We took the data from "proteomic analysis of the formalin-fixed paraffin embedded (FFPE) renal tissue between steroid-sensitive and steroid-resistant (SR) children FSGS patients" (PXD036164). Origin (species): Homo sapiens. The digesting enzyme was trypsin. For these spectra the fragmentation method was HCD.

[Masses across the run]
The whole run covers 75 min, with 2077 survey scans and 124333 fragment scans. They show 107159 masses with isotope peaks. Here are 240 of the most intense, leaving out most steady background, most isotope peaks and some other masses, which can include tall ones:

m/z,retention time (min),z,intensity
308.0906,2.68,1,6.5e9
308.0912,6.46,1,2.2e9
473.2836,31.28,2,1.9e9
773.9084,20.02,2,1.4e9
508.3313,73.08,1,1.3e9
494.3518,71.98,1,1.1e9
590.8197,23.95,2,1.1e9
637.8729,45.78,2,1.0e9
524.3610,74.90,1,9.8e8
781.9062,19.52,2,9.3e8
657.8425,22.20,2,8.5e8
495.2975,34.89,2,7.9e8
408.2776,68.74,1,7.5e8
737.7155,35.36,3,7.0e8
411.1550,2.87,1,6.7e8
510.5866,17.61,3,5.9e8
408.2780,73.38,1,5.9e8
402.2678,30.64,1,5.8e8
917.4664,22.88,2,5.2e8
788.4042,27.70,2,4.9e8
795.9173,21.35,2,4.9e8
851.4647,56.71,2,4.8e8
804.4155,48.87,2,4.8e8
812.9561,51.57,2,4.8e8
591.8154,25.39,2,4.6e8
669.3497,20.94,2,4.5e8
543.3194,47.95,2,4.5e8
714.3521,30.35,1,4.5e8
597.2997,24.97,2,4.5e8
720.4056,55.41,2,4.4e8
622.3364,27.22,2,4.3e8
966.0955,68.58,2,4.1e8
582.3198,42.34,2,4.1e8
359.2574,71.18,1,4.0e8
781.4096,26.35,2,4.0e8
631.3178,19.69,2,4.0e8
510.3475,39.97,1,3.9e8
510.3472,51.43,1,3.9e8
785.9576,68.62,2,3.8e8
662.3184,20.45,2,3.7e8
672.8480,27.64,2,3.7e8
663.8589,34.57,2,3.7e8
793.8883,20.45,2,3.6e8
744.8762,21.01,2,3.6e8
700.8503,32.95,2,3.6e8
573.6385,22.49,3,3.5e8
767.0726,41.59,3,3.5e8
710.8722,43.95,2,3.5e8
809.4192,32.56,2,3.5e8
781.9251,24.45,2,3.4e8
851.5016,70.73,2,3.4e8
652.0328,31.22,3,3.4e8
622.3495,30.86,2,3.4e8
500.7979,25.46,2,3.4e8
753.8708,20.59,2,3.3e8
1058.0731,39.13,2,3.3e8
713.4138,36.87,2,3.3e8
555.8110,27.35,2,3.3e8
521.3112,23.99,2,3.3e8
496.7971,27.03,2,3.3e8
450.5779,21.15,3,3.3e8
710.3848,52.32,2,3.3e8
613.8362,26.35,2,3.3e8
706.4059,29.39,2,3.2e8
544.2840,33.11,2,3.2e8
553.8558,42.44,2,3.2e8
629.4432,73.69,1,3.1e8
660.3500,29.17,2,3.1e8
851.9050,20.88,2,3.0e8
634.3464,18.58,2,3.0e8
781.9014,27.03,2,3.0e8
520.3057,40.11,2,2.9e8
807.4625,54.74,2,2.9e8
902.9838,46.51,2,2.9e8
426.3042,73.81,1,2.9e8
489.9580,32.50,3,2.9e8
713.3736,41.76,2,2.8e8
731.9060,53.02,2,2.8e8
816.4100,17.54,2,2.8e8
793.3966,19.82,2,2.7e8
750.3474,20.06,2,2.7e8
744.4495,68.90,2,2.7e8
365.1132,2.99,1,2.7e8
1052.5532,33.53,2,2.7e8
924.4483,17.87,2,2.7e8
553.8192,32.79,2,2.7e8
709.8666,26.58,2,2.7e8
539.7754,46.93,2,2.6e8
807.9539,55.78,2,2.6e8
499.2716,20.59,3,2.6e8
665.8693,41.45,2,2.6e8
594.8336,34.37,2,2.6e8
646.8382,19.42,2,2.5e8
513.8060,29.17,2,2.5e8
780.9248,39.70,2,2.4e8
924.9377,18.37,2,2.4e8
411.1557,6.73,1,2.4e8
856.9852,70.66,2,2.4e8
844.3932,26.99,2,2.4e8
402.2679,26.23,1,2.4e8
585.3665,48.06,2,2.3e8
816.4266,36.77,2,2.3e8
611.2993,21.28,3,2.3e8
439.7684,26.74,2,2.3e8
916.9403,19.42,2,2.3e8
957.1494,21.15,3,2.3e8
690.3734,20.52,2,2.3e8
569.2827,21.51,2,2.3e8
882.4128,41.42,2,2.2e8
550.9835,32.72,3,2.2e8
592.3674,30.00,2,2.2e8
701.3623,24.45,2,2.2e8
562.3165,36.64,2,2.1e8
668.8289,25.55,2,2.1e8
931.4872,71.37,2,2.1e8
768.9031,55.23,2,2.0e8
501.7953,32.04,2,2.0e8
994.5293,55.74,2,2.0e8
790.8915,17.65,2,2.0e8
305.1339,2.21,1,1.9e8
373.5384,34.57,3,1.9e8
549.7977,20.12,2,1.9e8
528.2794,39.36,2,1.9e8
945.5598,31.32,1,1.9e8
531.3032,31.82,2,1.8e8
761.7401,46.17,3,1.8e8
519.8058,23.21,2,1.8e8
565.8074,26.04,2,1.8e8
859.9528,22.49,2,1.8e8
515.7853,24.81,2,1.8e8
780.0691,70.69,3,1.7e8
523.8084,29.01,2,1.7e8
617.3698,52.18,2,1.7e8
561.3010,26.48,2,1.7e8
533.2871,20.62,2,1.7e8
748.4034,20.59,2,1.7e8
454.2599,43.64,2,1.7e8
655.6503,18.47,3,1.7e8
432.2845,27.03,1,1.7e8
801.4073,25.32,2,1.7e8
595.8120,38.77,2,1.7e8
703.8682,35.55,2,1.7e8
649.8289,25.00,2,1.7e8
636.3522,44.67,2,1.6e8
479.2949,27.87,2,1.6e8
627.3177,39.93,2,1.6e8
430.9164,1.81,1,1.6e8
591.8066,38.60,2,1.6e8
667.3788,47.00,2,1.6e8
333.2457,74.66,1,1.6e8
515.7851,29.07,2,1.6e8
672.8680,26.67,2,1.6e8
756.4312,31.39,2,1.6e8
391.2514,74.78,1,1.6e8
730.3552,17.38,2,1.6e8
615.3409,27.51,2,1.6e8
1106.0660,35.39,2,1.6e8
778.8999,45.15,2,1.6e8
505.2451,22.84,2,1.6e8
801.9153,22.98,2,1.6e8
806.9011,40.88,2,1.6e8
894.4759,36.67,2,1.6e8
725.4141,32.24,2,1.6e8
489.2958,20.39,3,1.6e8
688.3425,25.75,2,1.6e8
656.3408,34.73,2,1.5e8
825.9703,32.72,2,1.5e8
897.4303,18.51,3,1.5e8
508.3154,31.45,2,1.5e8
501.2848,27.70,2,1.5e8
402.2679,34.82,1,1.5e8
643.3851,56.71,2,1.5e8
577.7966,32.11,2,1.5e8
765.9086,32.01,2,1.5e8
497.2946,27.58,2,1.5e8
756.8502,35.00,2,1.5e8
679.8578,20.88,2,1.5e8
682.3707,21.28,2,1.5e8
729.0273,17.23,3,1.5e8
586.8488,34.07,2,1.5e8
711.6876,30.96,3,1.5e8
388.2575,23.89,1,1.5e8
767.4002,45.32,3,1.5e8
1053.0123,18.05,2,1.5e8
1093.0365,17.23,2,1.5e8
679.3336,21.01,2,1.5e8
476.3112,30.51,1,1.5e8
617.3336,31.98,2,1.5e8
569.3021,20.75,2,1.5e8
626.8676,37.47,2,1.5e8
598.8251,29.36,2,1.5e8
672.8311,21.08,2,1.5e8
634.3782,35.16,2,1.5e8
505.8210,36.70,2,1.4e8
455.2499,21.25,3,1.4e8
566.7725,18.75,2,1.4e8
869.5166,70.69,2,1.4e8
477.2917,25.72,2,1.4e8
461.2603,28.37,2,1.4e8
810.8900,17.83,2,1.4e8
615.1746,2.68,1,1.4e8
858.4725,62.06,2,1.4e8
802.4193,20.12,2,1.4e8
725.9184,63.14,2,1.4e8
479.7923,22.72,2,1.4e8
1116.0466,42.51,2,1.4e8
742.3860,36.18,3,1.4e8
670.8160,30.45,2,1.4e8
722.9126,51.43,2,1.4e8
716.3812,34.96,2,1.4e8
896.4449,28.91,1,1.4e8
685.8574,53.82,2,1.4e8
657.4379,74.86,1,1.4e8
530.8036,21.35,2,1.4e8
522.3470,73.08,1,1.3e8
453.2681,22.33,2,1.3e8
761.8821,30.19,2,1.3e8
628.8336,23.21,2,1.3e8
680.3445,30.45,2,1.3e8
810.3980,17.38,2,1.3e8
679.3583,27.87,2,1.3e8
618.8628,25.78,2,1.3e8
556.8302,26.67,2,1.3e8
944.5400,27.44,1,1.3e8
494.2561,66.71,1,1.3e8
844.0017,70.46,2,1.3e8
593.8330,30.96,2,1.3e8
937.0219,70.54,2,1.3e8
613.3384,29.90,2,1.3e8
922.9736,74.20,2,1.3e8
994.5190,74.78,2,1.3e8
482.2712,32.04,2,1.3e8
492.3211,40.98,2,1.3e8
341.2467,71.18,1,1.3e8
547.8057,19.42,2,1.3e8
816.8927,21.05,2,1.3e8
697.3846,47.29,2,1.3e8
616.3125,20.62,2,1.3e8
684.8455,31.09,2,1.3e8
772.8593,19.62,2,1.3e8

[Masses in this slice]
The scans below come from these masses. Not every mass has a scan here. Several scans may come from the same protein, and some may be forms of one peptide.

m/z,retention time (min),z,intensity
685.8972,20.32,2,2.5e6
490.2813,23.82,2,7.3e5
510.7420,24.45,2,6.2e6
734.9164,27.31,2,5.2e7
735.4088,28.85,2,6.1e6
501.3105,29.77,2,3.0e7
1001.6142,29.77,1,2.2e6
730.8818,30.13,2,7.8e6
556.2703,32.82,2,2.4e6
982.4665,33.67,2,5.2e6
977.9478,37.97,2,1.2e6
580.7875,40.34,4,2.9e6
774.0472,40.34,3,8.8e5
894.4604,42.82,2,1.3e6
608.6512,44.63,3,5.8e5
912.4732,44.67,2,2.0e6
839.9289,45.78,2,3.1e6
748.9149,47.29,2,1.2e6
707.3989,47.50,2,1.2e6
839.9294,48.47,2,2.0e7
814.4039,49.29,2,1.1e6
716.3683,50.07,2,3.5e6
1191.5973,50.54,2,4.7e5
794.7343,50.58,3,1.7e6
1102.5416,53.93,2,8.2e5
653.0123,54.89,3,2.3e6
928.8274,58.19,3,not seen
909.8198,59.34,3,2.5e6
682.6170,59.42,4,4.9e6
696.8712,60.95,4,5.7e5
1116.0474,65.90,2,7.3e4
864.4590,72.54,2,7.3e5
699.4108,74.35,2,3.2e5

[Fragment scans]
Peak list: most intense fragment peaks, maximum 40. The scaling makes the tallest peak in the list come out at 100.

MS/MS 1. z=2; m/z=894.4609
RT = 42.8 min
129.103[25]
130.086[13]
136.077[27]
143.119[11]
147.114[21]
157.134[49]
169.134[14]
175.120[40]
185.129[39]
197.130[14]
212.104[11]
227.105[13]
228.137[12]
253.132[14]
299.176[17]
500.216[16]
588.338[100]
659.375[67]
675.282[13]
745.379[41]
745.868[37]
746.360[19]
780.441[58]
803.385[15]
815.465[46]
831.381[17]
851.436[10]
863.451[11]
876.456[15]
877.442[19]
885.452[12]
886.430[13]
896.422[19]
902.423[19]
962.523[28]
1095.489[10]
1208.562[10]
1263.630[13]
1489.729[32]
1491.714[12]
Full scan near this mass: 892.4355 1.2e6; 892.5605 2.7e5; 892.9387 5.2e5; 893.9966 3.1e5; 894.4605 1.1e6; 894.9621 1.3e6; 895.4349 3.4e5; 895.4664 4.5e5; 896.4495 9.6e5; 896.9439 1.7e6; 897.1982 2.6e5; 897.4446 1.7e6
Proposed peptide: AINPEN[-17.0265]GFFGVAPGTSVK
Certainty: 40%
Other candidates: none in contention
From: Phosphoenolpyruvate carboxykinase, cytosolic [GTP] (PCK1, P35558), if the peptide is right
Marked peaks: y(1)-H2O = 129.103, y(1)-NH3 = 130.086, y(1) = 147.114, a(2) = 157.134, b(2) = 185.129, int(NP) = 212.104, int(PE) = 227.105, int(IN) = 228.137, b(3) = 299.176, y(6) = 588.338, y(7) = 659.375, int(PEN[-17.0265]GFF) = 675.282, y(15)++ = 745.379, y(9) = 815.465, precursor-H2O++ = 885.452, y(10) = 962.523, y(13) = 1263.630, y(15) = 1489.729

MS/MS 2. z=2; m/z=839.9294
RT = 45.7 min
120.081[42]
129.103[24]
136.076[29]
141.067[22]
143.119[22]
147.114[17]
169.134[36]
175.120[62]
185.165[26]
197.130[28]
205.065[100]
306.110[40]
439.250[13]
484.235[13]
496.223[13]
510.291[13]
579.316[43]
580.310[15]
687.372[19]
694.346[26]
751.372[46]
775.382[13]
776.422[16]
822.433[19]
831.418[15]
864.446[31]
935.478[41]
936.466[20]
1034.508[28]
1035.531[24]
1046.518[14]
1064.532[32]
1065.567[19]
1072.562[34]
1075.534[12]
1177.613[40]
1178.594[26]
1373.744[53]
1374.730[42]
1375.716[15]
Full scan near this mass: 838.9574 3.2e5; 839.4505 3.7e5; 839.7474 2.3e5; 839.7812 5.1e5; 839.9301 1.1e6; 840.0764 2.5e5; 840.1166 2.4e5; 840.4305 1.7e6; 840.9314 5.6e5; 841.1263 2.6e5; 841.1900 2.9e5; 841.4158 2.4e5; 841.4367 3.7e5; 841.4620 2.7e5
Proposed peptide: no reliable match

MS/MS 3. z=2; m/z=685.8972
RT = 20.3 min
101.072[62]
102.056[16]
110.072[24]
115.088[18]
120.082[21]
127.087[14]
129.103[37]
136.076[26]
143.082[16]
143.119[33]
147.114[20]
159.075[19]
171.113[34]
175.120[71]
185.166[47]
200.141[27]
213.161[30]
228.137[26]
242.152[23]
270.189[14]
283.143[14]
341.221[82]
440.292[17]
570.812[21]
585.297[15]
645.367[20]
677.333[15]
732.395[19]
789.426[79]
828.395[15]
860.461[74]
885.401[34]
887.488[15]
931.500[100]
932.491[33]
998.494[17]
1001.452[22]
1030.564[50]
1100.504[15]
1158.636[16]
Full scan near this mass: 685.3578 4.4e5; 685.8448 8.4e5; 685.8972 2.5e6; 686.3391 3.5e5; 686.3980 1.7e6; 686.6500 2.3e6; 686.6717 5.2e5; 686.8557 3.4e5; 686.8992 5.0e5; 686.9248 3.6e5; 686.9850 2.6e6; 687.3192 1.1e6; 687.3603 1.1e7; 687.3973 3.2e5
Proposed peptide: VIQVAAGSSNLK[+27.9949]R
Certainty: 85%
Other candidates: none in contention
From: Aldehyde dehydrogenase, mitochondrial (ALDH2, P05091)
Marked peaks: Q immonium = 101.072, int(AA-CO) = 115.088, int(AA) = 143.082, int(VA-CO) = 143.119, int(VA) = 171.113, y(1) = 175.120, a(2) = 185.166, int(QV-CO) = 200.141, b(2) = 213.161, int(QV) = 228.137, int(IQ) = 242.152, b(3) = 341.221, b(4) = 440.292, y(11)-H2O++ = 570.812, y(5) = 645.367, y(6) = 732.395, y(7) = 789.426, y(8) = 860.461, y(9) = 931.500, y(10) = 1030.564, y(11) = 1158.636

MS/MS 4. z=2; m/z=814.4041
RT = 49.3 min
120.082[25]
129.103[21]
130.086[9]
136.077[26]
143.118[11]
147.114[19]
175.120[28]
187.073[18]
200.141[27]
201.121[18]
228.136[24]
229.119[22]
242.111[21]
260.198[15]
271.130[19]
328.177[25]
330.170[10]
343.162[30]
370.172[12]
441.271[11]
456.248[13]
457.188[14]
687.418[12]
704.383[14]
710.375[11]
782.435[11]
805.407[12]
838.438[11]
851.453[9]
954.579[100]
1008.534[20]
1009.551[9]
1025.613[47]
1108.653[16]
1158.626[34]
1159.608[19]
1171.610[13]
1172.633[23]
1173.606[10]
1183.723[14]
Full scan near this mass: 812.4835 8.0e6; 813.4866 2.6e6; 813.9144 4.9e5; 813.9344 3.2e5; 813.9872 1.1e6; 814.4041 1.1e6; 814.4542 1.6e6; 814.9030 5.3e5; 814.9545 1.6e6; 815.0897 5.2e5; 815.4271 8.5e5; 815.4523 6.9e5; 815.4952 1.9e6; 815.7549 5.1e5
Proposed peptide: [+27.9949]-ELGEYGLQAYTEVK
Certainty: 40%
Other candidates: none in contention
From: Aldehyde dehydrogenase, mitochondrial (ALDH2, P05091), if the peptide is right
Marked peaks: y(1)-H2O = 129.103, y(1)-NH3 = 130.086, Y immonium = 136.077, y(1) = 147.114, b(2) = 271.130, b(4) = 457.188, y(6) = 710.375, y(7) = 838.438, y(9) = 1008.534, y(10) = 1171.610

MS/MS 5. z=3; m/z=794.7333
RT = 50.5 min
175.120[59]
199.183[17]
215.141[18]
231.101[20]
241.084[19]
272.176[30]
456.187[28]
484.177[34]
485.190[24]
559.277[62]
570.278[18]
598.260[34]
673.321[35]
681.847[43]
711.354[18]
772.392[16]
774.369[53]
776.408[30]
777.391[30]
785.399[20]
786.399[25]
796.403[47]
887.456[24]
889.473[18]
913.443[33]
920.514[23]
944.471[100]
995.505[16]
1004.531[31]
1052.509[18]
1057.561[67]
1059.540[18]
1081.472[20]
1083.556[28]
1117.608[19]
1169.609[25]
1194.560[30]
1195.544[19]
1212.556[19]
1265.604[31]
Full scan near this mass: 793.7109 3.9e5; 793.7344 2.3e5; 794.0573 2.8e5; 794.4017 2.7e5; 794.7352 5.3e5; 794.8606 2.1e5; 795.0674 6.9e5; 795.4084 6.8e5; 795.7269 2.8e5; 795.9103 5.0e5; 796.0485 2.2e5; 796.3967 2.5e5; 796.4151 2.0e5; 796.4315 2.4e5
Proposed peptide: EEGWLAEHM[+15.9949]LILGITNPEGEK
Certainty: 90%
Other candidates: none in contention
From: Phosphoenolpyruvate carboxykinase, cytosolic [GTP] (PCK1, P35558)
Marked peaks: a(2) = 231.101, b(2)-H2O = 241.084, y(5) = 559.277, y(6) = 673.321, y(7) = 774.369, y(8) = 887.456, y(9) = 944.471, y(10) = 1057.561, b(10) = 1212.556

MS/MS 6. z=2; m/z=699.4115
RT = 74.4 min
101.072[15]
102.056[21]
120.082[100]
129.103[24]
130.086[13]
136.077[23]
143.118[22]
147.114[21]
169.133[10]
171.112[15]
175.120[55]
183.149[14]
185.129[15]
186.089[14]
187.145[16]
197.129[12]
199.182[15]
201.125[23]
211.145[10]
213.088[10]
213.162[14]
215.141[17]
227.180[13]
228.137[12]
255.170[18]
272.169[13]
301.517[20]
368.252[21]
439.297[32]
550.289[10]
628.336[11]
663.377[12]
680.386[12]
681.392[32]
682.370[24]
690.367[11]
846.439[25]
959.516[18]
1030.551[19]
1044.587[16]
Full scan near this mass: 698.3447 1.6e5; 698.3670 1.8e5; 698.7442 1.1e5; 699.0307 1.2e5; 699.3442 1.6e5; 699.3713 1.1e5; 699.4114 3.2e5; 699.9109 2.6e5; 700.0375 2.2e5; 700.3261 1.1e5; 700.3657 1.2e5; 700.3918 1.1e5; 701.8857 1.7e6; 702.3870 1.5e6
Proposed peptide: [+27.9949]-LLIALLESNQQK
Certainty: 40%
Other candidates: none in contention
From: Serine--tRNA ligase, mitochondrial (SARS2, Q9NP81), if the peptide is right
Marked peaks: Q immonium = 101.072, E immonium = 102.056, y(1)-H2O = 129.103, y(1)-NH3 = 130.086, y(1) = 147.114, b(2) = 255.170, b(3) = 368.252, b(4) = 439.297, y(7) = 846.439, y(8) = 959.516, y(9) = 1030.551

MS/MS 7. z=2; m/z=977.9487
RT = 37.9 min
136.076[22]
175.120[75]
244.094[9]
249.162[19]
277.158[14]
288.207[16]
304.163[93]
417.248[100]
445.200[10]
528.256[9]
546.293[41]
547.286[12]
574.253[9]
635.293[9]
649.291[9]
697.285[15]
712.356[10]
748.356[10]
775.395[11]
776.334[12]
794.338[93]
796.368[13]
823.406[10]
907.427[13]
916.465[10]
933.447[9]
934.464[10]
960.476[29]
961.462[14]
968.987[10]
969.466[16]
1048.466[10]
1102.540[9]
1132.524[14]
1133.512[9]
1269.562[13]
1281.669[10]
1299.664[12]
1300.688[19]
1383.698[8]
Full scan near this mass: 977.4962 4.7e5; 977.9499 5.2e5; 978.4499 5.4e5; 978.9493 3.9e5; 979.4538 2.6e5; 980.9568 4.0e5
Proposed peptide: YLEDQVNADLPC[+47.9847]EIER
Certainty: 90%
Other candidates: none in contention
From: Phosphoenolpyruvate carboxykinase, cytosolic [GTP] (PCK1, P35558)
Marked peaks: Y immonium = 136.076, y(1) = 175.120, int(DQ) = 244.094, a(2) = 249.162, b(2) = 277.158, y(2) = 304.163, y(3) = 417.248, y(4) = 546.293, b(5) = 649.291, y(5) = 697.285, b(6) = 748.356, y(6)-H2O = 776.334, y(6) = 794.338, y(7) = 907.427, b(8) = 933.447, b(9) = 1048.466

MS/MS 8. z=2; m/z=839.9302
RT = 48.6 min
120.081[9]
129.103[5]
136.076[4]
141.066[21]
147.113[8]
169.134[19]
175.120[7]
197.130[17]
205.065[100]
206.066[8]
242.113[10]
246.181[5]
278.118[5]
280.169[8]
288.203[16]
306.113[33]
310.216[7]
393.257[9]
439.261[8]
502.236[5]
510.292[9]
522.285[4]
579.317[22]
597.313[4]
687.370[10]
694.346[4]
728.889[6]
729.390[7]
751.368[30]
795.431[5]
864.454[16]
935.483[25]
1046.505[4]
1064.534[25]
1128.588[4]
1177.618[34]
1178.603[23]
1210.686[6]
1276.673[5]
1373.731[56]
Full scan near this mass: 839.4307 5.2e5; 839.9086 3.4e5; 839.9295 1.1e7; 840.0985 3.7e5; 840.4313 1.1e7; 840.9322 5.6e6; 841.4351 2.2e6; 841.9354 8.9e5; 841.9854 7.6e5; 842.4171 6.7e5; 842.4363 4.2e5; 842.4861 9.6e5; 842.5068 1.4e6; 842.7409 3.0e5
Proposed peptide: unidentified

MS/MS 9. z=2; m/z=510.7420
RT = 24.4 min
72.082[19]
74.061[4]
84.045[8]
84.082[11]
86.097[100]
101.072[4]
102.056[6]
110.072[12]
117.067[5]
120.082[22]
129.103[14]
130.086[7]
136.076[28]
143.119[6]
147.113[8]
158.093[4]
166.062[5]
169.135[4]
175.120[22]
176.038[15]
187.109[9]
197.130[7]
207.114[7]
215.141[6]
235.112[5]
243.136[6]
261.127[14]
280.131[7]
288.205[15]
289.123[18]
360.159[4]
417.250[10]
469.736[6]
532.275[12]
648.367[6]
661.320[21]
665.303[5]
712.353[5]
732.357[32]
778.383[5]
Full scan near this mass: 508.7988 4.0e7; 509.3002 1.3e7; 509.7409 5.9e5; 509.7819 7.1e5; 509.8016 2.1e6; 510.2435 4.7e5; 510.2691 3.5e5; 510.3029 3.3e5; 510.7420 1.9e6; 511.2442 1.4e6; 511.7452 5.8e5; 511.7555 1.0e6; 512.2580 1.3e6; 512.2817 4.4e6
Proposed peptide: [+27.9949]-M[+15.9949]LAEDELR
Certainty: 90%
Other candidates: none in contention
From: ADP-ribosylation factor 1 (ARF1, P84077) (or a close relative)
Marked peaks: E-H2O immonium = 84.045, L/I immonium = 86.097, E immonium = 102.056, y(1)-NH3 = 158.093, y(1) = 175.120, b(1) = 176.038, int(EL-CO) = 215.141, int(EL) = 243.136, a(2) = 261.127, y(2) = 288.205, b(2) = 289.123, b(3) = 360.159, y(3) = 417.250, y(4) = 532.275, y(5) = 661.320, y(6) = 732.357

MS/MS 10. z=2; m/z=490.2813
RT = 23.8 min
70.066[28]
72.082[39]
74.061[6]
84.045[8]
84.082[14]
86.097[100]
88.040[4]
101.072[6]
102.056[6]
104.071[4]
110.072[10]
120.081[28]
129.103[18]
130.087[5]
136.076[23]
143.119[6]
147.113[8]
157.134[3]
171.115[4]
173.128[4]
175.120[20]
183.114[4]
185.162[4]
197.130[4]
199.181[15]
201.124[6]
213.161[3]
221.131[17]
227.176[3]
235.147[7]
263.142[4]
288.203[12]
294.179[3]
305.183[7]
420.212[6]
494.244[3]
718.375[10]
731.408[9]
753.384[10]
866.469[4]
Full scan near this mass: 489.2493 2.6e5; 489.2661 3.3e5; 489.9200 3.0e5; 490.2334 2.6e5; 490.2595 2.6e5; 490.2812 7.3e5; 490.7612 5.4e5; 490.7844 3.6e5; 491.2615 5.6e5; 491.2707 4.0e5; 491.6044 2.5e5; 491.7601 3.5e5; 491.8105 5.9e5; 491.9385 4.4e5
Proposed peptide: ILGYIN[+0.9840]TGK
Certainty: 80%
Other candidates: none in contention
From: Aldehyde dehydrogenase, mitochondrial (ALDH2, P05091), if the peptide is right
Marked peaks: T immonium = 74.061, K-NH3 immonium = 84.082, L/I immonium = 86.097, y(1)-H2O = 129.103, y(1)-NH3 = 130.087, Y immonium = 136.076, y(1) = 147.113, a(2) = 199.181, b(2) = 227.176, y(3) = 305.183, y(4) = 420.212, y(7) = 753.384, y(8) = 866.469

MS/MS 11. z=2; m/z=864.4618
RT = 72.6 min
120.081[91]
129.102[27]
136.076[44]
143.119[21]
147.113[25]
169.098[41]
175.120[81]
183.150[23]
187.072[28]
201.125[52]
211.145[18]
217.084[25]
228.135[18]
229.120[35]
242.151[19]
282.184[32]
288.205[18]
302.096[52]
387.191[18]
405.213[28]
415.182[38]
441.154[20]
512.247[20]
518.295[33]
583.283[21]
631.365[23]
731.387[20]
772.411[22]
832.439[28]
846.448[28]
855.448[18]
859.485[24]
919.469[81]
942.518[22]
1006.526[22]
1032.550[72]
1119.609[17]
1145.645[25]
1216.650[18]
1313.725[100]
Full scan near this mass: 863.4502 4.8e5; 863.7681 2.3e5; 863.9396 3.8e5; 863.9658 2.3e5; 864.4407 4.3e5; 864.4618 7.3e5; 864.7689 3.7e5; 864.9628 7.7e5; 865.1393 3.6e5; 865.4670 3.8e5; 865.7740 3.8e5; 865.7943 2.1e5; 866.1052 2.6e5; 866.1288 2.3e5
Proposed peptide: [+27.9949]-SADLPAIISTWQELR
Certainty: 90%
Other candidates: none in contention
From: Serine--tRNA ligase, mitochondrial (SARS2, Q9NP81)
Marked peaks: int(PA) = 169.098, y(1) = 175.120, int(LP-CO) = 183.150, b(2) = 187.072, int(IS) = 201.125, int(LP) = 211.145, int(DL) = 229.120, int(LPA) = 282.184, y(2) = 288.205, b(3) = 302.096, a(4) = 387.191, b(4) = 415.182, b(6) = 583.283, y(5) = 731.387, y(6) = 832.439, precursor-H2O++ = 855.448, y(7) = 919.469, y(8) = 1032.550, y(9) = 1145.645, y(11) = 1313.725

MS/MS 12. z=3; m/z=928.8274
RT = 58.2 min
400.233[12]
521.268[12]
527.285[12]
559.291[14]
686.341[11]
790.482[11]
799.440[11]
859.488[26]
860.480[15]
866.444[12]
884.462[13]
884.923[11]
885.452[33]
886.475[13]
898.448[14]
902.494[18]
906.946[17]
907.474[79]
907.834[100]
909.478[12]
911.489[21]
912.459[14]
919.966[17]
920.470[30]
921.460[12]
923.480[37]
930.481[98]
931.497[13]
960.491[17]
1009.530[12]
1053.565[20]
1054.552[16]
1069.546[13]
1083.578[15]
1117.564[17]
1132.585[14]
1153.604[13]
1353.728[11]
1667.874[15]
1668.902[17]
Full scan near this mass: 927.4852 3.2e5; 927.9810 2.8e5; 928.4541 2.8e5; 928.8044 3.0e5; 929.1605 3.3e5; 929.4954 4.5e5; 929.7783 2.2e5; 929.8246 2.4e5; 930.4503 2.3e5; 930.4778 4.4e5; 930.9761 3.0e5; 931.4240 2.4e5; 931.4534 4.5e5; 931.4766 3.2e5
Proposed peptide: RPAGVPLVYEALSWQH[+57.0215]GVFVGAAM[+15.9949]R
Certainty: 40%
Other candidates: none in contention
From: Phosphoenolpyruvate carboxykinase, cytosolic [GTP] (PCK1, P35558), if the peptide is right
Marked peaks: y(10)++ = 559.291, b(8) = 790.482, y(8) = 866.444, precursor-CH4SO+++ = 907.474, y(9) = 923.480, b(16)++ = 931.497, b(18)++ = 1009.530, y(10) = 1117.564, b(20)++ = 1132.585, b(13) = 1353.728, b(15) = 1667.874

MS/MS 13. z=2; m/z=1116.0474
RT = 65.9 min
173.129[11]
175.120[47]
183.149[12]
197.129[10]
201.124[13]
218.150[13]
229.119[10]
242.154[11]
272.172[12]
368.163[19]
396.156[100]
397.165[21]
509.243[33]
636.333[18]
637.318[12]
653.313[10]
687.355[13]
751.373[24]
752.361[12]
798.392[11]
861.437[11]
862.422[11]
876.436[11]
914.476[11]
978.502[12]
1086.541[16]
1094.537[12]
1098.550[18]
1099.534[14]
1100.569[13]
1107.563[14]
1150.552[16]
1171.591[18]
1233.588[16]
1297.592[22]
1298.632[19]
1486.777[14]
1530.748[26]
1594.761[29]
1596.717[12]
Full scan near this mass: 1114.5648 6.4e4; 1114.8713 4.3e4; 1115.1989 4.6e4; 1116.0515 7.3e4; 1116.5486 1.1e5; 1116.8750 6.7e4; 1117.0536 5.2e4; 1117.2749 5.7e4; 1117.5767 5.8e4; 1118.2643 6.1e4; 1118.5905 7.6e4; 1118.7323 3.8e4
Proposed peptide: [+27.9949]-GYFIQPTVFGDVQDGM[+15.9949]TIAK
Certainty: 40%
Other candidates: none in contention
From: Aldehyde dehydrogenase, mitochondrial (ALDH2, P05091), if the peptide is right
Marked peaks: y(2)-NH3 = 201.124, y(2) = 218.150, a(3) = 368.163, b(3) = 396.156, b(4) = 509.243, y(6) = 636.333, y(7) = 751.373, y(9) = 978.502, y(11)-CH4SO = 1086.541, y(11) = 1150.552, y(12) = 1297.592, y(15) = 1594.761

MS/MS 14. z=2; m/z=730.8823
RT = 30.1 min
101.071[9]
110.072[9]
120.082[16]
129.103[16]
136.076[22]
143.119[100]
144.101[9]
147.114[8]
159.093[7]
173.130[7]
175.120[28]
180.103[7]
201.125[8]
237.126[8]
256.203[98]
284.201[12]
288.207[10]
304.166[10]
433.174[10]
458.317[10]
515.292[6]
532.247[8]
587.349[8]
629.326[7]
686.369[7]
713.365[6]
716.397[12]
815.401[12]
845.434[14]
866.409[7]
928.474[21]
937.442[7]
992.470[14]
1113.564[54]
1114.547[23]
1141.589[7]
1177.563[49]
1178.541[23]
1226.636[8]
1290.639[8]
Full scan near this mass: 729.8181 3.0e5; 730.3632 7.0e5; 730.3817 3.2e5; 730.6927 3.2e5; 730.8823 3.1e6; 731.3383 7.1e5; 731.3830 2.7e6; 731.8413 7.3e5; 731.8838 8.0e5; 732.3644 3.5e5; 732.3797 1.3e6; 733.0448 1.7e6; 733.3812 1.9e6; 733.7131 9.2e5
Proposed peptide: [+57.0215]-LLGQM[+15.9949]EEEGILR
Certainty: 80%
Other candidates: none in contention
From: Phosphoenolpyruvate carboxykinase, cytosolic [GTP] (PCK1, P35558), if the peptide is right
Marked peaks: Q immonium = 101.071, a(1) = 143.119, y(1) = 175.120, a(2) = 256.203, b(2) = 284.201, y(2) = 288.207, y(4) = 458.317, y(5) = 587.349, y(6) = 716.397, y(7) = 845.434, y(8)-CH4SO = 928.474, y(8) = 992.470, y(10)-CH4SO = 1113.564, y(10) = 1177.563, y(11)-CH4SO = 1226.636, y(11) = 1290.639

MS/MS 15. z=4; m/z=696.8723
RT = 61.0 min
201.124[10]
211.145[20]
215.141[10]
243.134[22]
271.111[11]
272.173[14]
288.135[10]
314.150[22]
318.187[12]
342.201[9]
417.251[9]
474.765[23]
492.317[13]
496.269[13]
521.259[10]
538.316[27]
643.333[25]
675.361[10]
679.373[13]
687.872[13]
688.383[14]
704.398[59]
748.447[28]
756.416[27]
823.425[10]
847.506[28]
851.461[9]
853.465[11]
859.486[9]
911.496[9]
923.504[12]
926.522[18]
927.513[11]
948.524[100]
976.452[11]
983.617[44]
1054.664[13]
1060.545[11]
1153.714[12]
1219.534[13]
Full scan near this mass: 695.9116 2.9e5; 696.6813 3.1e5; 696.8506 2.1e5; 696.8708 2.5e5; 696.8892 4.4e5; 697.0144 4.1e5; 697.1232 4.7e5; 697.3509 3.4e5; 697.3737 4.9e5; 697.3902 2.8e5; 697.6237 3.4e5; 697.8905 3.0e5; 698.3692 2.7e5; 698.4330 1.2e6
Proposed peptide: [+57.0215]-RPAGVPLVYEALSWQHGVFVGAAM[+15.9949]R
Certainty: 35%
Other candidates: none in contention
From: Phosphoenolpyruvate carboxykinase, cytosolic [GTP] (PCK1, P35558), if the peptide is right
Marked peaks: b(6)++ = 318.187, y(5) = 521.259, b(5) = 538.316, b(7) = 748.447, y(15)++ = 823.425, b(8) = 847.506, y(9)-CH4SO = 859.486, y(10) = 1060.545

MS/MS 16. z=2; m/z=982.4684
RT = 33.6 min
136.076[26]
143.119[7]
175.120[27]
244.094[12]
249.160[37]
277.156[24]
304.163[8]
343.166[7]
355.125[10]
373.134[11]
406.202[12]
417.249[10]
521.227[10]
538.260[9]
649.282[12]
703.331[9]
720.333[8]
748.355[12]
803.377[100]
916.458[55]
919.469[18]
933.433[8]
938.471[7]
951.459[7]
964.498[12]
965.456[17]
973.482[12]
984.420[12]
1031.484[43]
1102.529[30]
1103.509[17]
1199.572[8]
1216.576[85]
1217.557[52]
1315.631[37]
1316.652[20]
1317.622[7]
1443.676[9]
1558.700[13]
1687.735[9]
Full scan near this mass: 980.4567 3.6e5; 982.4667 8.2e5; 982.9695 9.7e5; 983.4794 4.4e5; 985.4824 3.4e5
Relative to scan 7, this peptide measures about 9.04 Da heavier. Recurring here: scan 7's b(2), b(5), b(6), b(8), y(1), y(2) and y(3). Shifted by that mass: that scan's y(6) to 803.377, y(7) to 916.458.
Proposed peptide: YLEDQVNADLPC[+57.0215]EIER
Certainty: 99%
Other candidates: none in contention
From: Phosphoenolpyruvate carboxykinase, cytosolic [GTP] (PCK1, P35558)
Marked peaks: Y immonium = 136.076, y(1) = 175.120, int(DQ) = 244.094, a(2) = 249.160, b(2) = 277.156, y(2) = 304.163, int(DQV) = 343.166, int(EDQ-H2O) = 355.125, int(EDQ) = 373.134, b(3) = 406.202, y(3) = 417.249, b(4) = 521.227, b(5) = 649.282, b(6) = 748.355, y(6) = 803.377, y(7) = 916.458, b(8) = 933.433, y(8) = 1031.484, y(9) = 1102.529, y(10) = 1216.576, y(11) = 1315.631, y(12) = 1443.676, y(13) = 1558.700, y(14) = 1687.735

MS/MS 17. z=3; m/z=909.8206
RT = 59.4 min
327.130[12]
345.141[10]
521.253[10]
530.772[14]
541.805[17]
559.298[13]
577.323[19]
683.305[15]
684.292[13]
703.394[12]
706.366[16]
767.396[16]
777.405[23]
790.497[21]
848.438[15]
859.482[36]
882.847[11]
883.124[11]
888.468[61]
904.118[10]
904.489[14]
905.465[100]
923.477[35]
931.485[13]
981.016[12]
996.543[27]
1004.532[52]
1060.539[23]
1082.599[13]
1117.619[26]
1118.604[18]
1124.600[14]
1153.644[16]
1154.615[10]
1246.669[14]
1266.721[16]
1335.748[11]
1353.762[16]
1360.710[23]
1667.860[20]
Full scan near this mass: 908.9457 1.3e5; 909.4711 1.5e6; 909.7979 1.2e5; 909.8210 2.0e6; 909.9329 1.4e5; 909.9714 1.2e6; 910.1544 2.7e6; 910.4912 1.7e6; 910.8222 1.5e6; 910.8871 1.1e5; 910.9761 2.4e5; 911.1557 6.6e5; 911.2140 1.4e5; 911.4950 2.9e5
Proposed peptide: RPAGVPLVYEALSWQHGVFVGAAM[+15.9949]R
Certainty: 90%
Other candidates: none in contention
From: Phosphoenolpyruvate carboxykinase, cytosolic [GTP] (PCK1, P35558)
Marked peaks: y(5) = 521.253, y(10)++ = 530.772, b(10)++ = 541.805, b(11)++ = 577.323, y(7)-CH4SO = 703.394, y(7) = 767.396, b(8) = 790.497, y(9)-CH4SO = 859.482, y(9) = 923.477, b(17)++ = 931.485, b(18)++ = 981.016, y(10)-CH4SO = 996.543, y(10) = 1060.539, b(10) = 1082.599, y(11)-CH4SO = 1124.600, b(11) = 1153.644, b(12) = 1266.721, b(13)-H2O = 1335.748, b(13) = 1353.762

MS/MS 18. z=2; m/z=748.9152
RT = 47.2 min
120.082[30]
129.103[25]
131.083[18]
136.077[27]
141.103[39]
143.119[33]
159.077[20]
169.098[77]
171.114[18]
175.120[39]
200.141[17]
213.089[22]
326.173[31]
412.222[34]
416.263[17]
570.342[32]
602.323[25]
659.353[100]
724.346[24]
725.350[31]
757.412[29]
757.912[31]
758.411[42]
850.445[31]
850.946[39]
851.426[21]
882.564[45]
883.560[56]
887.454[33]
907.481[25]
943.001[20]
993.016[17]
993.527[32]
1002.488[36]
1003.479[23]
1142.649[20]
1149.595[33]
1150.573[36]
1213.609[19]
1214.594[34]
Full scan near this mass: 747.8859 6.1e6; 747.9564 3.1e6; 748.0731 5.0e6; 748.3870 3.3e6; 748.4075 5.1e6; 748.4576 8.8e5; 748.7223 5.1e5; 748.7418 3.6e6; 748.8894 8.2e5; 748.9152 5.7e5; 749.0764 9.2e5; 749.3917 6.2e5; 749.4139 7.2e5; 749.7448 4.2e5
Proposed peptide: [+27.9949]-VVQGSLDSLPQAVR
Certainty: 30%
Other candidates: TGRGNRLC[+57.0215]RPPGR, 10%
Another sequence also explains some of the peaks.
From: Phosphoenolpyruvate carboxykinase, cytosolic [GTP] (PCK1, P35558), if the peptide is right
Marked peaks for the leading candidate: y(1) = 175.120, b(4) = 412.222, y(5) = 570.342

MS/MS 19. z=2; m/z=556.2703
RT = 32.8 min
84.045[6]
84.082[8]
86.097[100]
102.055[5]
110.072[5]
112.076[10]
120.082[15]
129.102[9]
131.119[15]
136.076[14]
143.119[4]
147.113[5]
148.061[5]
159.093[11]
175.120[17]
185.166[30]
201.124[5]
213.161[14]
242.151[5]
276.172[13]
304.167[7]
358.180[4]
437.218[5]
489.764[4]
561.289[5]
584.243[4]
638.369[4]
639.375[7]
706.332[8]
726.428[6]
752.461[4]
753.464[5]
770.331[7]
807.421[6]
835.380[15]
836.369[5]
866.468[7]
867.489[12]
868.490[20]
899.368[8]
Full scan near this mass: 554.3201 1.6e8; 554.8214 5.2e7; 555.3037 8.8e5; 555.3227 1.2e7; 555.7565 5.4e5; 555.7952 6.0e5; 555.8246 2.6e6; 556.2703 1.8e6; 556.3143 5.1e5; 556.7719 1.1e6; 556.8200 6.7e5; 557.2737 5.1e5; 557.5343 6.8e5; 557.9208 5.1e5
Proposed peptide: VLEWM[+15.9949]FN[+0.9840]R
Certainty: 90%
Other candidates: VLEW[+15.9949]MFN[+0.9840]R, 5%
The doubt is over which residue is modified.
From: Phosphoenolpyruvate carboxykinase, cytosolic [GTP] (PCK1, P35558)
Marked peaks for the leading candidate: E-H2O immonium = 84.045, L/I immonium = 86.097, E immonium = 102.055, F immonium = 120.082, W immonium = 159.093, y(1) = 175.120, a(2) = 185.166, b(2) = 213.161, y(3) = 437.218, y(4) = 584.243, y(5)-CH4SO = 706.332, y(5) = 770.331, y(6)-CH4SO = 835.380, y(6) = 899.368

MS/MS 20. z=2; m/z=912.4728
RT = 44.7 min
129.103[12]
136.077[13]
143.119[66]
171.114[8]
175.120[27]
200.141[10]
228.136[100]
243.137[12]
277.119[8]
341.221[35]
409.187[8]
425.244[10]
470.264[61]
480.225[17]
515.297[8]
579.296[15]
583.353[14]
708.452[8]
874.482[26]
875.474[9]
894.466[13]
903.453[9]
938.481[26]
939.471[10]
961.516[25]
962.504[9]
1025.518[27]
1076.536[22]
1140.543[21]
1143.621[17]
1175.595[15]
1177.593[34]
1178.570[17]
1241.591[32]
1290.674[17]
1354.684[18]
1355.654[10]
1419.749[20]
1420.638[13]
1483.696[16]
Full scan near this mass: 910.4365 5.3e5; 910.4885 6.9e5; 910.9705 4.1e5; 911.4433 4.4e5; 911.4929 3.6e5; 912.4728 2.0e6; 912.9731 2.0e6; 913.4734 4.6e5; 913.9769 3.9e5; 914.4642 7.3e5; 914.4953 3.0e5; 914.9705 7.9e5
Proposed peptide: [+57.0215]-IGIELTDSPYVVASM[+15.9949]R
Certainty: 90%
Other candidates: none in contention
From: Phosphoenolpyruvate carboxykinase, cytosolic [GTP] (PCK1, P35558)
Marked peaks: Y immonium = 136.077, a(1) = 143.119, b(1) = 171.114, y(1) = 175.120, a(2) = 200.141, b(2) = 228.136, int(IE) = 243.137, b(3) = 341.221, y(3) = 409.187, b(4) = 470.264, y(4) = 480.225, y(5)-CH4SO = 515.297, y(5) = 579.296, b(5) = 583.353, y(8)-CH4SO = 874.482, precursor-H2O++ = 903.453, y(8) = 938.481, y(9)-CH4SO = 961.516, y(9) = 1025.518, y(10)-CH4SO = 1076.536, y(10) = 1140.543, y(11)-CH4SO = 1177.593, y(11) = 1241.591, y(12)-CH4SO = 1290.674, y(12) = 1354.684

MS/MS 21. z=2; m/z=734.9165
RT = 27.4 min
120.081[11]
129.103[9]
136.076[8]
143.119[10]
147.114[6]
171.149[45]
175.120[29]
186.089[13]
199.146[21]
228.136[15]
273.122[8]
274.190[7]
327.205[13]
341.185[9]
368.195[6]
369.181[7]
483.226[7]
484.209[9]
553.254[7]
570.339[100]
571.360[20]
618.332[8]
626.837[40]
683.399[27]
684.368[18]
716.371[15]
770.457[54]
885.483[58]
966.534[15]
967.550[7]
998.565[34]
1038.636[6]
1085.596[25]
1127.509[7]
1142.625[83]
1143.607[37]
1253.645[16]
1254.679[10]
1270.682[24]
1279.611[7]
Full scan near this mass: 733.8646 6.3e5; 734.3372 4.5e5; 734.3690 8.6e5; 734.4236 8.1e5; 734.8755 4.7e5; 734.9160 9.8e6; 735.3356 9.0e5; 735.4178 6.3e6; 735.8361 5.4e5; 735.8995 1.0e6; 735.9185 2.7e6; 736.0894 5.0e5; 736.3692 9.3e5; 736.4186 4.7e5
Proposed peptide: VVQGSLDSLPQAVR
Certainty: 99%
Other candidates: none in contention
From: Phosphoenolpyruvate carboxykinase, cytosolic [GTP] (PCK1, P35558)
Marked peaks: a(2) = 171.149, y(1) = 175.120, int(QG) = 186.089, b(2) = 199.146, int(VQ) = 228.136, int(QGS) = 273.122, y(2) = 274.190, b(3) = 327.205, y(5) = 570.339, y(12)-H2O++ = 626.837, y(7) = 770.457, y(8) = 885.483, y(9) = 998.565, y(10) = 1085.596, y(11) = 1142.625, y(12)-NH3 = 1253.645, y(12) = 1270.682

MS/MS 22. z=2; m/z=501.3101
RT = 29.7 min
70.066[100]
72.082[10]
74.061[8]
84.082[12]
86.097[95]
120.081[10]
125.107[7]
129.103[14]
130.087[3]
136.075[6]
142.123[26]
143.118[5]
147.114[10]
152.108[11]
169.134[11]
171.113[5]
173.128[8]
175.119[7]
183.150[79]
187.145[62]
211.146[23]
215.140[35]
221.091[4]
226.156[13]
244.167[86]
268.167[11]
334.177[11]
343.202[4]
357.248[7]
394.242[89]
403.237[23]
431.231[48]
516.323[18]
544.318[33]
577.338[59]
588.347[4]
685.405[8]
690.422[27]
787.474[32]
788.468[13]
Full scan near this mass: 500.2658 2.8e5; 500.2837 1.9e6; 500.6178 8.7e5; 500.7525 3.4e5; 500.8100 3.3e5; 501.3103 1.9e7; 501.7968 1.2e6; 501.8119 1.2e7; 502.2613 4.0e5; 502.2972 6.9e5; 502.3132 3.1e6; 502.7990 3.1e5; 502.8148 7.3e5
Proposed peptide: LTPIGYIPK
Certainty: 99%
Other candidates: none in contention
From: Phosphoenolpyruvate carboxykinase, cytosolic [GTP] (PCK1, P35558)
Marked peaks: P immonium = 70.066, T immonium = 74.061, K-NH3 immonium = 84.082, L/I immonium = 86.097, y(1)-H2O = 129.103, y(1)-NH3 = 130.087, Y immonium = 136.075, int(IG-CO) = 143.118, y(1) = 147.114, int(IG) = 171.113, int(PI-CO) = 183.150, a(2) = 187.145, int(PI) = 211.146, b(2) = 215.140, int(GY) = 221.091, y(2)-H2O = 226.156, y(2) = 244.167, int(PIG) = 268.167, int(IGY) = 334.177, y(3) = 357.248, y(7)++ = 394.242, int(PIGY) = 431.231, int(PIGYI) = 544.318, y(5) = 577.338, y(6) = 690.422, y(7) = 787.474

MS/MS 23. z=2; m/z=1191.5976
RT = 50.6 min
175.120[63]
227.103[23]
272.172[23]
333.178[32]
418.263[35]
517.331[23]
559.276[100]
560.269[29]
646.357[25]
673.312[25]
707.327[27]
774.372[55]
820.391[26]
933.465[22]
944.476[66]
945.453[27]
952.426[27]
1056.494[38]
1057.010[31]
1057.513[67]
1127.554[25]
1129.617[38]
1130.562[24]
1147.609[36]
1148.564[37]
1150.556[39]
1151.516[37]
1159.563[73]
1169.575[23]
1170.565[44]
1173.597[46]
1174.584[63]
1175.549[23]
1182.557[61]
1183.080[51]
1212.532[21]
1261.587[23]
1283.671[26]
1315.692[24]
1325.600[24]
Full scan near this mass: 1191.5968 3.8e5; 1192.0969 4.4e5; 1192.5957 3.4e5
The same neutral mass as scan 5, in a different charge state and at about the same time. Recurring here: scan 5's b(10), y(5), y(6), y(7) and y(9).
Proposed peptide: EEGWLAEHM[+15.9949]LILGITNPEGEK
Certainty: 90%
Other candidates: none in contention
From: Phosphoenolpyruvate carboxykinase, cytosolic [GTP] (PCK1, P35558)
Marked peaks: y(3) = 333.178, y(5) = 559.276, y(6) = 673.312, y(7) = 774.372, y(9) = 944.476, b(8) = 952.426, precursor-NH3++ = 1183.080, b(10) = 1212.532, b(11) = 1325.600

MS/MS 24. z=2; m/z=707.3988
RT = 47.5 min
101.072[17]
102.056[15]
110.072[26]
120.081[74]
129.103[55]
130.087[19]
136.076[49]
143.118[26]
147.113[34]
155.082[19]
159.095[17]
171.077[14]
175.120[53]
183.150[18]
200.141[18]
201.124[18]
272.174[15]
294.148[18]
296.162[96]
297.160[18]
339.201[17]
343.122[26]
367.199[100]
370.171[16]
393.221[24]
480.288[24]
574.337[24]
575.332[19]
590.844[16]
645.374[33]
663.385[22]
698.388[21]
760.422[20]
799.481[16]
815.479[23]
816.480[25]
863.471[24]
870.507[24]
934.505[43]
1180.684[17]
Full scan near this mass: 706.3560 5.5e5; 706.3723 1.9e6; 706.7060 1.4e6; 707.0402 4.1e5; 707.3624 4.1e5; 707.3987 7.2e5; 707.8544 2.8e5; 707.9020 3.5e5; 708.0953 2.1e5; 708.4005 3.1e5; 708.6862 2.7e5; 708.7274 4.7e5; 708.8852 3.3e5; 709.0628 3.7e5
Proposed peptide: [+27.9949]-LGPALATGNVVVM[+15.9949]K
Certainty: 90%
Other candidates: none in contention
From: Aldehyde dehydrogenase, mitochondrial (ALDH2, P05091)
Marked peaks: y(1)-H2O = 129.103, y(1)-NH3 = 130.087, y(1) = 147.113, y(2) = 294.148, b(3) = 296.162, b(4) = 367.199, y(3) = 393.221, b(5) = 480.288, y(5)-NH3 = 574.337, precursor-H2O++ = 698.388, y(8) = 863.471, y(9)-CH4SO = 870.507, y(9) = 934.505

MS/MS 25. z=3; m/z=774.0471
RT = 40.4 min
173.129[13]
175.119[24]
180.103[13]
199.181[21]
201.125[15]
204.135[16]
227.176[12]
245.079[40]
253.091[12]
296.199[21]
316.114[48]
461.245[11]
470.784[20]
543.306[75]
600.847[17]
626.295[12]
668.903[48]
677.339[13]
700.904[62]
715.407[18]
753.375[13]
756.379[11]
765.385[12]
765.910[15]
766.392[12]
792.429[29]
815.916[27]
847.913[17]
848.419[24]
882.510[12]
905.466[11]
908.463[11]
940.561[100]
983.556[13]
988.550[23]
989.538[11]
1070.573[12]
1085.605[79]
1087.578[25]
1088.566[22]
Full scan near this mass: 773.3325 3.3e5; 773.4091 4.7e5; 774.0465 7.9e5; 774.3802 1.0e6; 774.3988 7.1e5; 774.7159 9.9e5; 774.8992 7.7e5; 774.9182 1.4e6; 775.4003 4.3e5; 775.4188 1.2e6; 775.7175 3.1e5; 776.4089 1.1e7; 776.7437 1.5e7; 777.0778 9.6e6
Proposed peptide: IIM[+15.9949]HDPFAM[+15.9949]RPFFGYNFGK
Certainty: 60%
Other candidates: none in contention
From: Phosphoenolpyruvate carboxykinase, cytosolic [GTP] (PCK1, P35558), if the peptide is right
Marked peaks: a(2) = 199.181, y(2) = 204.135, b(2) = 227.176, b(5) = 626.295, y(14)-CH4SO++ = 815.916, y(14)++ = 847.913, y(14)++ isotope = 848.419

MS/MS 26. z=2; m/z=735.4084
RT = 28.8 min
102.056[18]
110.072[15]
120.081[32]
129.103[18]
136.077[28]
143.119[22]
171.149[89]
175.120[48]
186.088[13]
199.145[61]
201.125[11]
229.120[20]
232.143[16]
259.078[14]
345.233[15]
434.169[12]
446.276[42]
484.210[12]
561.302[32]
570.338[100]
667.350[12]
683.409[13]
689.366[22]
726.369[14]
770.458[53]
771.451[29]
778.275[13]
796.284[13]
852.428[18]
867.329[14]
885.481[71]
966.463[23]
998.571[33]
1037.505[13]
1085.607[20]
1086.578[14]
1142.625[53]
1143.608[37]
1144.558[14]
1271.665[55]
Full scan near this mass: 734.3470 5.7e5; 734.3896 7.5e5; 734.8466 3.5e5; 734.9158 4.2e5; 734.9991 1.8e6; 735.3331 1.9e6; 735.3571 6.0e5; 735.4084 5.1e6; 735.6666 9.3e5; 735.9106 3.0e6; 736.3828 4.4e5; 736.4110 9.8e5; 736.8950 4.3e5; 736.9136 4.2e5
Against scan 21, this peptide measures about 0.98 Da heavier. Recurring here: that scan's b(2), y(1), y(5), y(7), y(8), y(9), y(10) and y(11). Moved by the same mass: scan 21's y(12) to 1271.665.
Proposed peptide: VVQ[+0.9840]GSLDSLPQAVR
Certainty: 98%
Other candidates: none in contention
From: Phosphoenolpyruvate carboxykinase, cytosolic [GTP] (PCK1, P35558)
Marked peaks: a(2) = 171.149, y(1) = 175.120, b(2) = 199.145, int(SL) = 201.125, int(VQ[+0.9840]) = 229.120, y(5) = 570.338, y(7) = 770.458, y(8) = 885.481, y(9) = 998.571, y(10) = 1085.607, y(11) = 1142.625, y(12) = 1271.665

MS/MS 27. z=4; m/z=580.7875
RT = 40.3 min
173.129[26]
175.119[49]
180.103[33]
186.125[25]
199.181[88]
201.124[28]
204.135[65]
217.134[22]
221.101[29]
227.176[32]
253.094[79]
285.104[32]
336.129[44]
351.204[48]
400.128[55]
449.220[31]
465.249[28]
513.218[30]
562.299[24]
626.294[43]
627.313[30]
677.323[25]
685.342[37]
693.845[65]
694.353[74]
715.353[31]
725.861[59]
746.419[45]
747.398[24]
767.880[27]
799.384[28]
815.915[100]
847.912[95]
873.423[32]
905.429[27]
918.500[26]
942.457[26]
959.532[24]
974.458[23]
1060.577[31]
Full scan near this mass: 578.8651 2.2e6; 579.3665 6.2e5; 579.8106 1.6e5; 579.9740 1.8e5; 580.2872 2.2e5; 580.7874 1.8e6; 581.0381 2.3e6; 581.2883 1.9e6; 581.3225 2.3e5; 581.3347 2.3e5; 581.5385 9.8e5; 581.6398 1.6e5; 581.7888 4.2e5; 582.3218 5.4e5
Proposed peptide: IIM[+15.9949]HDPFAM[+15.9949]RPFFGYNFGK
Certainty: 99%
Other candidates: none in contention
From: Phosphoenolpyruvate carboxykinase, cytosolic [GTP] (PCK1, P35558)
Marked peaks: y(2)-H2O = 186.125, a(2) = 199.181, y(2) = 204.135, b(2) = 227.176, y(3) = 351.204, int(M[+15.9949]HD) = 400.128, int(PFFG) = 449.220, y(4) = 465.249, int(IM[+15.9949]HD) = 513.218, b(5)-CH4SO = 562.299, b(5) = 626.294, y(6) = 685.342, y(12)++ = 725.861, y(13)++ = 799.384, y(14)-CH4SO++ = 815.915, y(14)++ = 847.912, y(15)++ = 905.429

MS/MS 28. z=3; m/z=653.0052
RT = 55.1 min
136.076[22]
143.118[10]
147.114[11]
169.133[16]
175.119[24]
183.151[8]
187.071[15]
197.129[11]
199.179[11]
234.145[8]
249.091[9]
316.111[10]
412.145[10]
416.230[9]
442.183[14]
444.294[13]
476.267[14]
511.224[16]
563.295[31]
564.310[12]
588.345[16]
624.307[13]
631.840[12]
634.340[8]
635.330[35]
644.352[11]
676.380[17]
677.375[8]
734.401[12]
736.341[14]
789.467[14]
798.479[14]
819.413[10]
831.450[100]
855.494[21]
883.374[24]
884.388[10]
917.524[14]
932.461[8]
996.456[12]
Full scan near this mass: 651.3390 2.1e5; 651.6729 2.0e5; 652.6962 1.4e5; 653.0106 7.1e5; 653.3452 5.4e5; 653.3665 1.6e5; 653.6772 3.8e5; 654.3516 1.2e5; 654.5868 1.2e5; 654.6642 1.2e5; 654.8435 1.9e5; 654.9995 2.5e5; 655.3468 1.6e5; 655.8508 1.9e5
Proposed peptide: TM[+15.9949]YVIPFSM[+15.9949]GPLGSPLSK
Certainty: 90%
Other candidates: none in contention
From: Phosphoenolpyruvate carboxykinase, cytosolic [GTP] (PCK1, P35558)
Marked peaks: Y immonium = 136.076, y(1) = 147.114, y(2) = 234.145, b(2) = 249.091, b(4) = 511.224, y(6) = 588.345, b(5) = 624.307, y(8) = 798.479, y(9) = 855.494

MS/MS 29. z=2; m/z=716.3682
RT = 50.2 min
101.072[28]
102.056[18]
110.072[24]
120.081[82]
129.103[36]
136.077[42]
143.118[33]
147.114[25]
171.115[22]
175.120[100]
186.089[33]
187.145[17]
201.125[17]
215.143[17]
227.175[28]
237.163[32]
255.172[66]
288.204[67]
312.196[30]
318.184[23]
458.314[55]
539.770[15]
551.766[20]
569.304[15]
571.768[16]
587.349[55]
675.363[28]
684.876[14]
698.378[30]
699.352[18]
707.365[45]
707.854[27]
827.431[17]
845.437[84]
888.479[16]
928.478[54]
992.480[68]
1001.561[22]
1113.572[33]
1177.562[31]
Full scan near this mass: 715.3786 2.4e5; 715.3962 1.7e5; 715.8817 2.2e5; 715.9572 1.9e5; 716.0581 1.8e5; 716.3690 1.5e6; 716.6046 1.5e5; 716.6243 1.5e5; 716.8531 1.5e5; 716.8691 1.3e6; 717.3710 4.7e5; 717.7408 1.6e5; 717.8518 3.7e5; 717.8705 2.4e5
Proposed peptide: [+27.9949]-LLGQM[+15.9949]EEEGILR
Certainty: 85%
Other candidates: none in contention
From: Phosphoenolpyruvate carboxykinase, cytosolic [GTP] (PCK1, P35558)
Marked peaks: Q immonium = 101.072, E immonium = 102.056, int(LG-CO) = 143.118, int(LG) = 171.115, y(1) = 175.120, int(GQ) = 186.089, a(2) = 227.175, b(2)-H2O = 237.163, b(2) = 255.172, y(2) = 288.204, b(3) = 312.196, y(4) = 458.314, y(9)-H2O++ = 551.766, y(5) = 587.349, y(6)-H2O = 698.378, precursor-H2O++ = 707.365, precursor-NH3++ = 707.854, y(7)-H2O = 827.431, y(7) = 845.437, y(8)-CH4SO = 928.478, y(8) = 992.480, y(10) = 1177.562

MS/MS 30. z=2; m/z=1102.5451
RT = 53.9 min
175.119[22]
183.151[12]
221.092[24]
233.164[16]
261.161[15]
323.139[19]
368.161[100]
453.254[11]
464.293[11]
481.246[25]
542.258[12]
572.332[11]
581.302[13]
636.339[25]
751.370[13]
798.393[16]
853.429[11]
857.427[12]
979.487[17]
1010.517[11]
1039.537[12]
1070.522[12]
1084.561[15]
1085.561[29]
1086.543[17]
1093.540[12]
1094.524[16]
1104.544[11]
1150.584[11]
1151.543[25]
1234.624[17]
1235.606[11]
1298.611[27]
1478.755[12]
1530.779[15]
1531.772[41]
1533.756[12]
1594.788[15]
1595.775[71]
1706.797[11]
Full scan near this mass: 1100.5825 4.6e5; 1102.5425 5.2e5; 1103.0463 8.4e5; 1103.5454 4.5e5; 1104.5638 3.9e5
Proposed peptide: GYFIQPTVFGDVQ[+0.9840]DGM[+15.9949]TIAK
Certainty: 98%
Other candidates: none in contention
From: Aldehyde dehydrogenase, mitochondrial (ALDH2, P05091)
Marked peaks: b(2) = 221.092, int(FI) = 261.161, b(3) = 368.161, a(4) = 453.254, b(4) = 481.246, y(6) = 636.339, y(7) = 751.370, y(15)++ = 798.393, y(16)-H2O++ = 853.429, y(9) = 979.487, precursor-H2O++ = 1093.540, y(10) = 1094.524, y(11) = 1151.543, y(12) = 1298.611, y(15)-CH4SO = 1531.772, y(15) = 1595.775, y(16)-NH3 = 1706.797

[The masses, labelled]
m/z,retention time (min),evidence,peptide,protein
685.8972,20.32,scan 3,VIQVAAGSSNLK[+27.9949]R,ALDH2
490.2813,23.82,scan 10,ILGYIN[+0.9840]TGK (uncertain),"ALDH2, if the peptide is right"
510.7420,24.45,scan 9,[+27.9949]-M[+15.9949]LAEDELR,ARF1 (or a close relative)
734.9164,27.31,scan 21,VVQGSLDSLPQAVR,PCK1
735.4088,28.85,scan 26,VVQ[+0.9840]GSLDSLPQAVR,PCK1
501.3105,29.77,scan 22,LTPIGYIPK,PCK1
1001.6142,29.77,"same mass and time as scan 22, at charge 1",LTPIGYIPK,PCK1
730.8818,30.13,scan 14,[+57.0215]-LLGQM[+15.9949]EEEGILR (uncertain),"PCK1, if the peptide is right"
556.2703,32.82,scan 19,VLEWM[+15.9949]FN[+0.9840]R (site uncertain),PCK1
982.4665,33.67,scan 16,YLEDQVNADLPC[+57.0215]EIER,PCK1
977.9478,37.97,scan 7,YLEDQVNADLPC[+47.9847]EIER,PCK1
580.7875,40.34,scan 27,IIM[+15.9949]HDPFAM[+15.9949]RPFFGYNFGK,PCK1
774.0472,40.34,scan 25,IIM[+15.9949]HDPFAM[+15.9949]RPFFGYNFGK (uncertain),"PCK1, if the peptide is right"
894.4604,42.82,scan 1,AINPEN[-17.0265]GFFGVAPGTSVK (only a guess),"PCK1, if the peptide is right"
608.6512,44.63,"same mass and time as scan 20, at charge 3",[+57.0215]-IGIELTDSPYVVASM[+15.9949]R,PCK1
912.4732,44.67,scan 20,[+57.0215]-IGIELTDSPYVVASM[+15.9949]R,PCK1
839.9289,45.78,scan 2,no label,-
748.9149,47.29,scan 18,[+27.9949]-VVQGSLDSLPQAVR (only a guess),"PCK1, if the peptide is right"
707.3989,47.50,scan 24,[+27.9949]-LGPALATGNVVVM[+15.9949]K,ALDH2
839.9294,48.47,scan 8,no label,-
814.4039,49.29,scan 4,[+27.9949]-ELGEYGLQAYTEVK (only a guess),"ALDH2, if the peptide is right"
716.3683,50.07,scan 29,[+27.9949]-LLGQM[+15.9949]EEEGILR,PCK1
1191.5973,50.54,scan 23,EEGWLAEHM[+15.9949]LILGITNPEGEK,PCK1
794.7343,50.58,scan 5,EEGWLAEHM[+15.9949]LILGITNPEGEK,PCK1
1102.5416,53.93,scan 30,GYFIQPTVFGDVQ[+0.9840]DGM[+15.9949]TIAK,ALDH2
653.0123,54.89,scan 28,TM[+15.9949]YVIPFSM[+15.9949]GPLGSPLSK,PCK1
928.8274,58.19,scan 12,RPAGVPLVYEALSWQH[+57.0215]GVFVGAAM[+15.9949]R (only a guess),"PCK1, if the peptide is right"
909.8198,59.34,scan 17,RPAGVPLVYEALSWQHGVFVGAAM[+15.9949]R,PCK1
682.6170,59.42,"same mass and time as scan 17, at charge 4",RPAGVPLVYEALSWQHGVFVGAAM[+15.9949]R,PCK1
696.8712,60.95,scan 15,[+57.0215]-RPAGVPLVYEALSWQHGVFVGAAM[+15.9949]R (only a guess),"PCK1, if the peptide is right"
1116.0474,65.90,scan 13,[+27.9949]-GYFIQPTVFGDVQDGM[+15.9949]TIAK (only a guess),"ALDH2, if the peptide is right"
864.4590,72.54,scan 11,[+27.9949]-SADLPAIISTWQELR,SARS2
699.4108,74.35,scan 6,[+27.9949]-LLIALLESNQQK (only a guess),"SARS2, if the peptide is right"

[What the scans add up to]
- Scans 3, 24 and 30: 3 peptides of Aldehyde dehydrogenase, mitochondrial (ALDH2, P05091). These scans cover residues 196-209, 269-281 and 395-414 of its 517 residues. Scans 4, 10 and 13 may belong here too.
- Scans 5, 7, 16, 17, 19, 20, 21, 22, 23, 26, 27, 28 and 29: 10 peptides of Phosphoenolpyruvate carboxykinase, cytosolic [GTP] (PCK1, P35558). These scans cover residues 15-28, 56-67, 138-171, 257-277, 437-461, 474-492, 536-543, 552-560 and 595-610 of its 622 residues. Scans 1, 12, 14, 15, 18 and 25 may belong here too.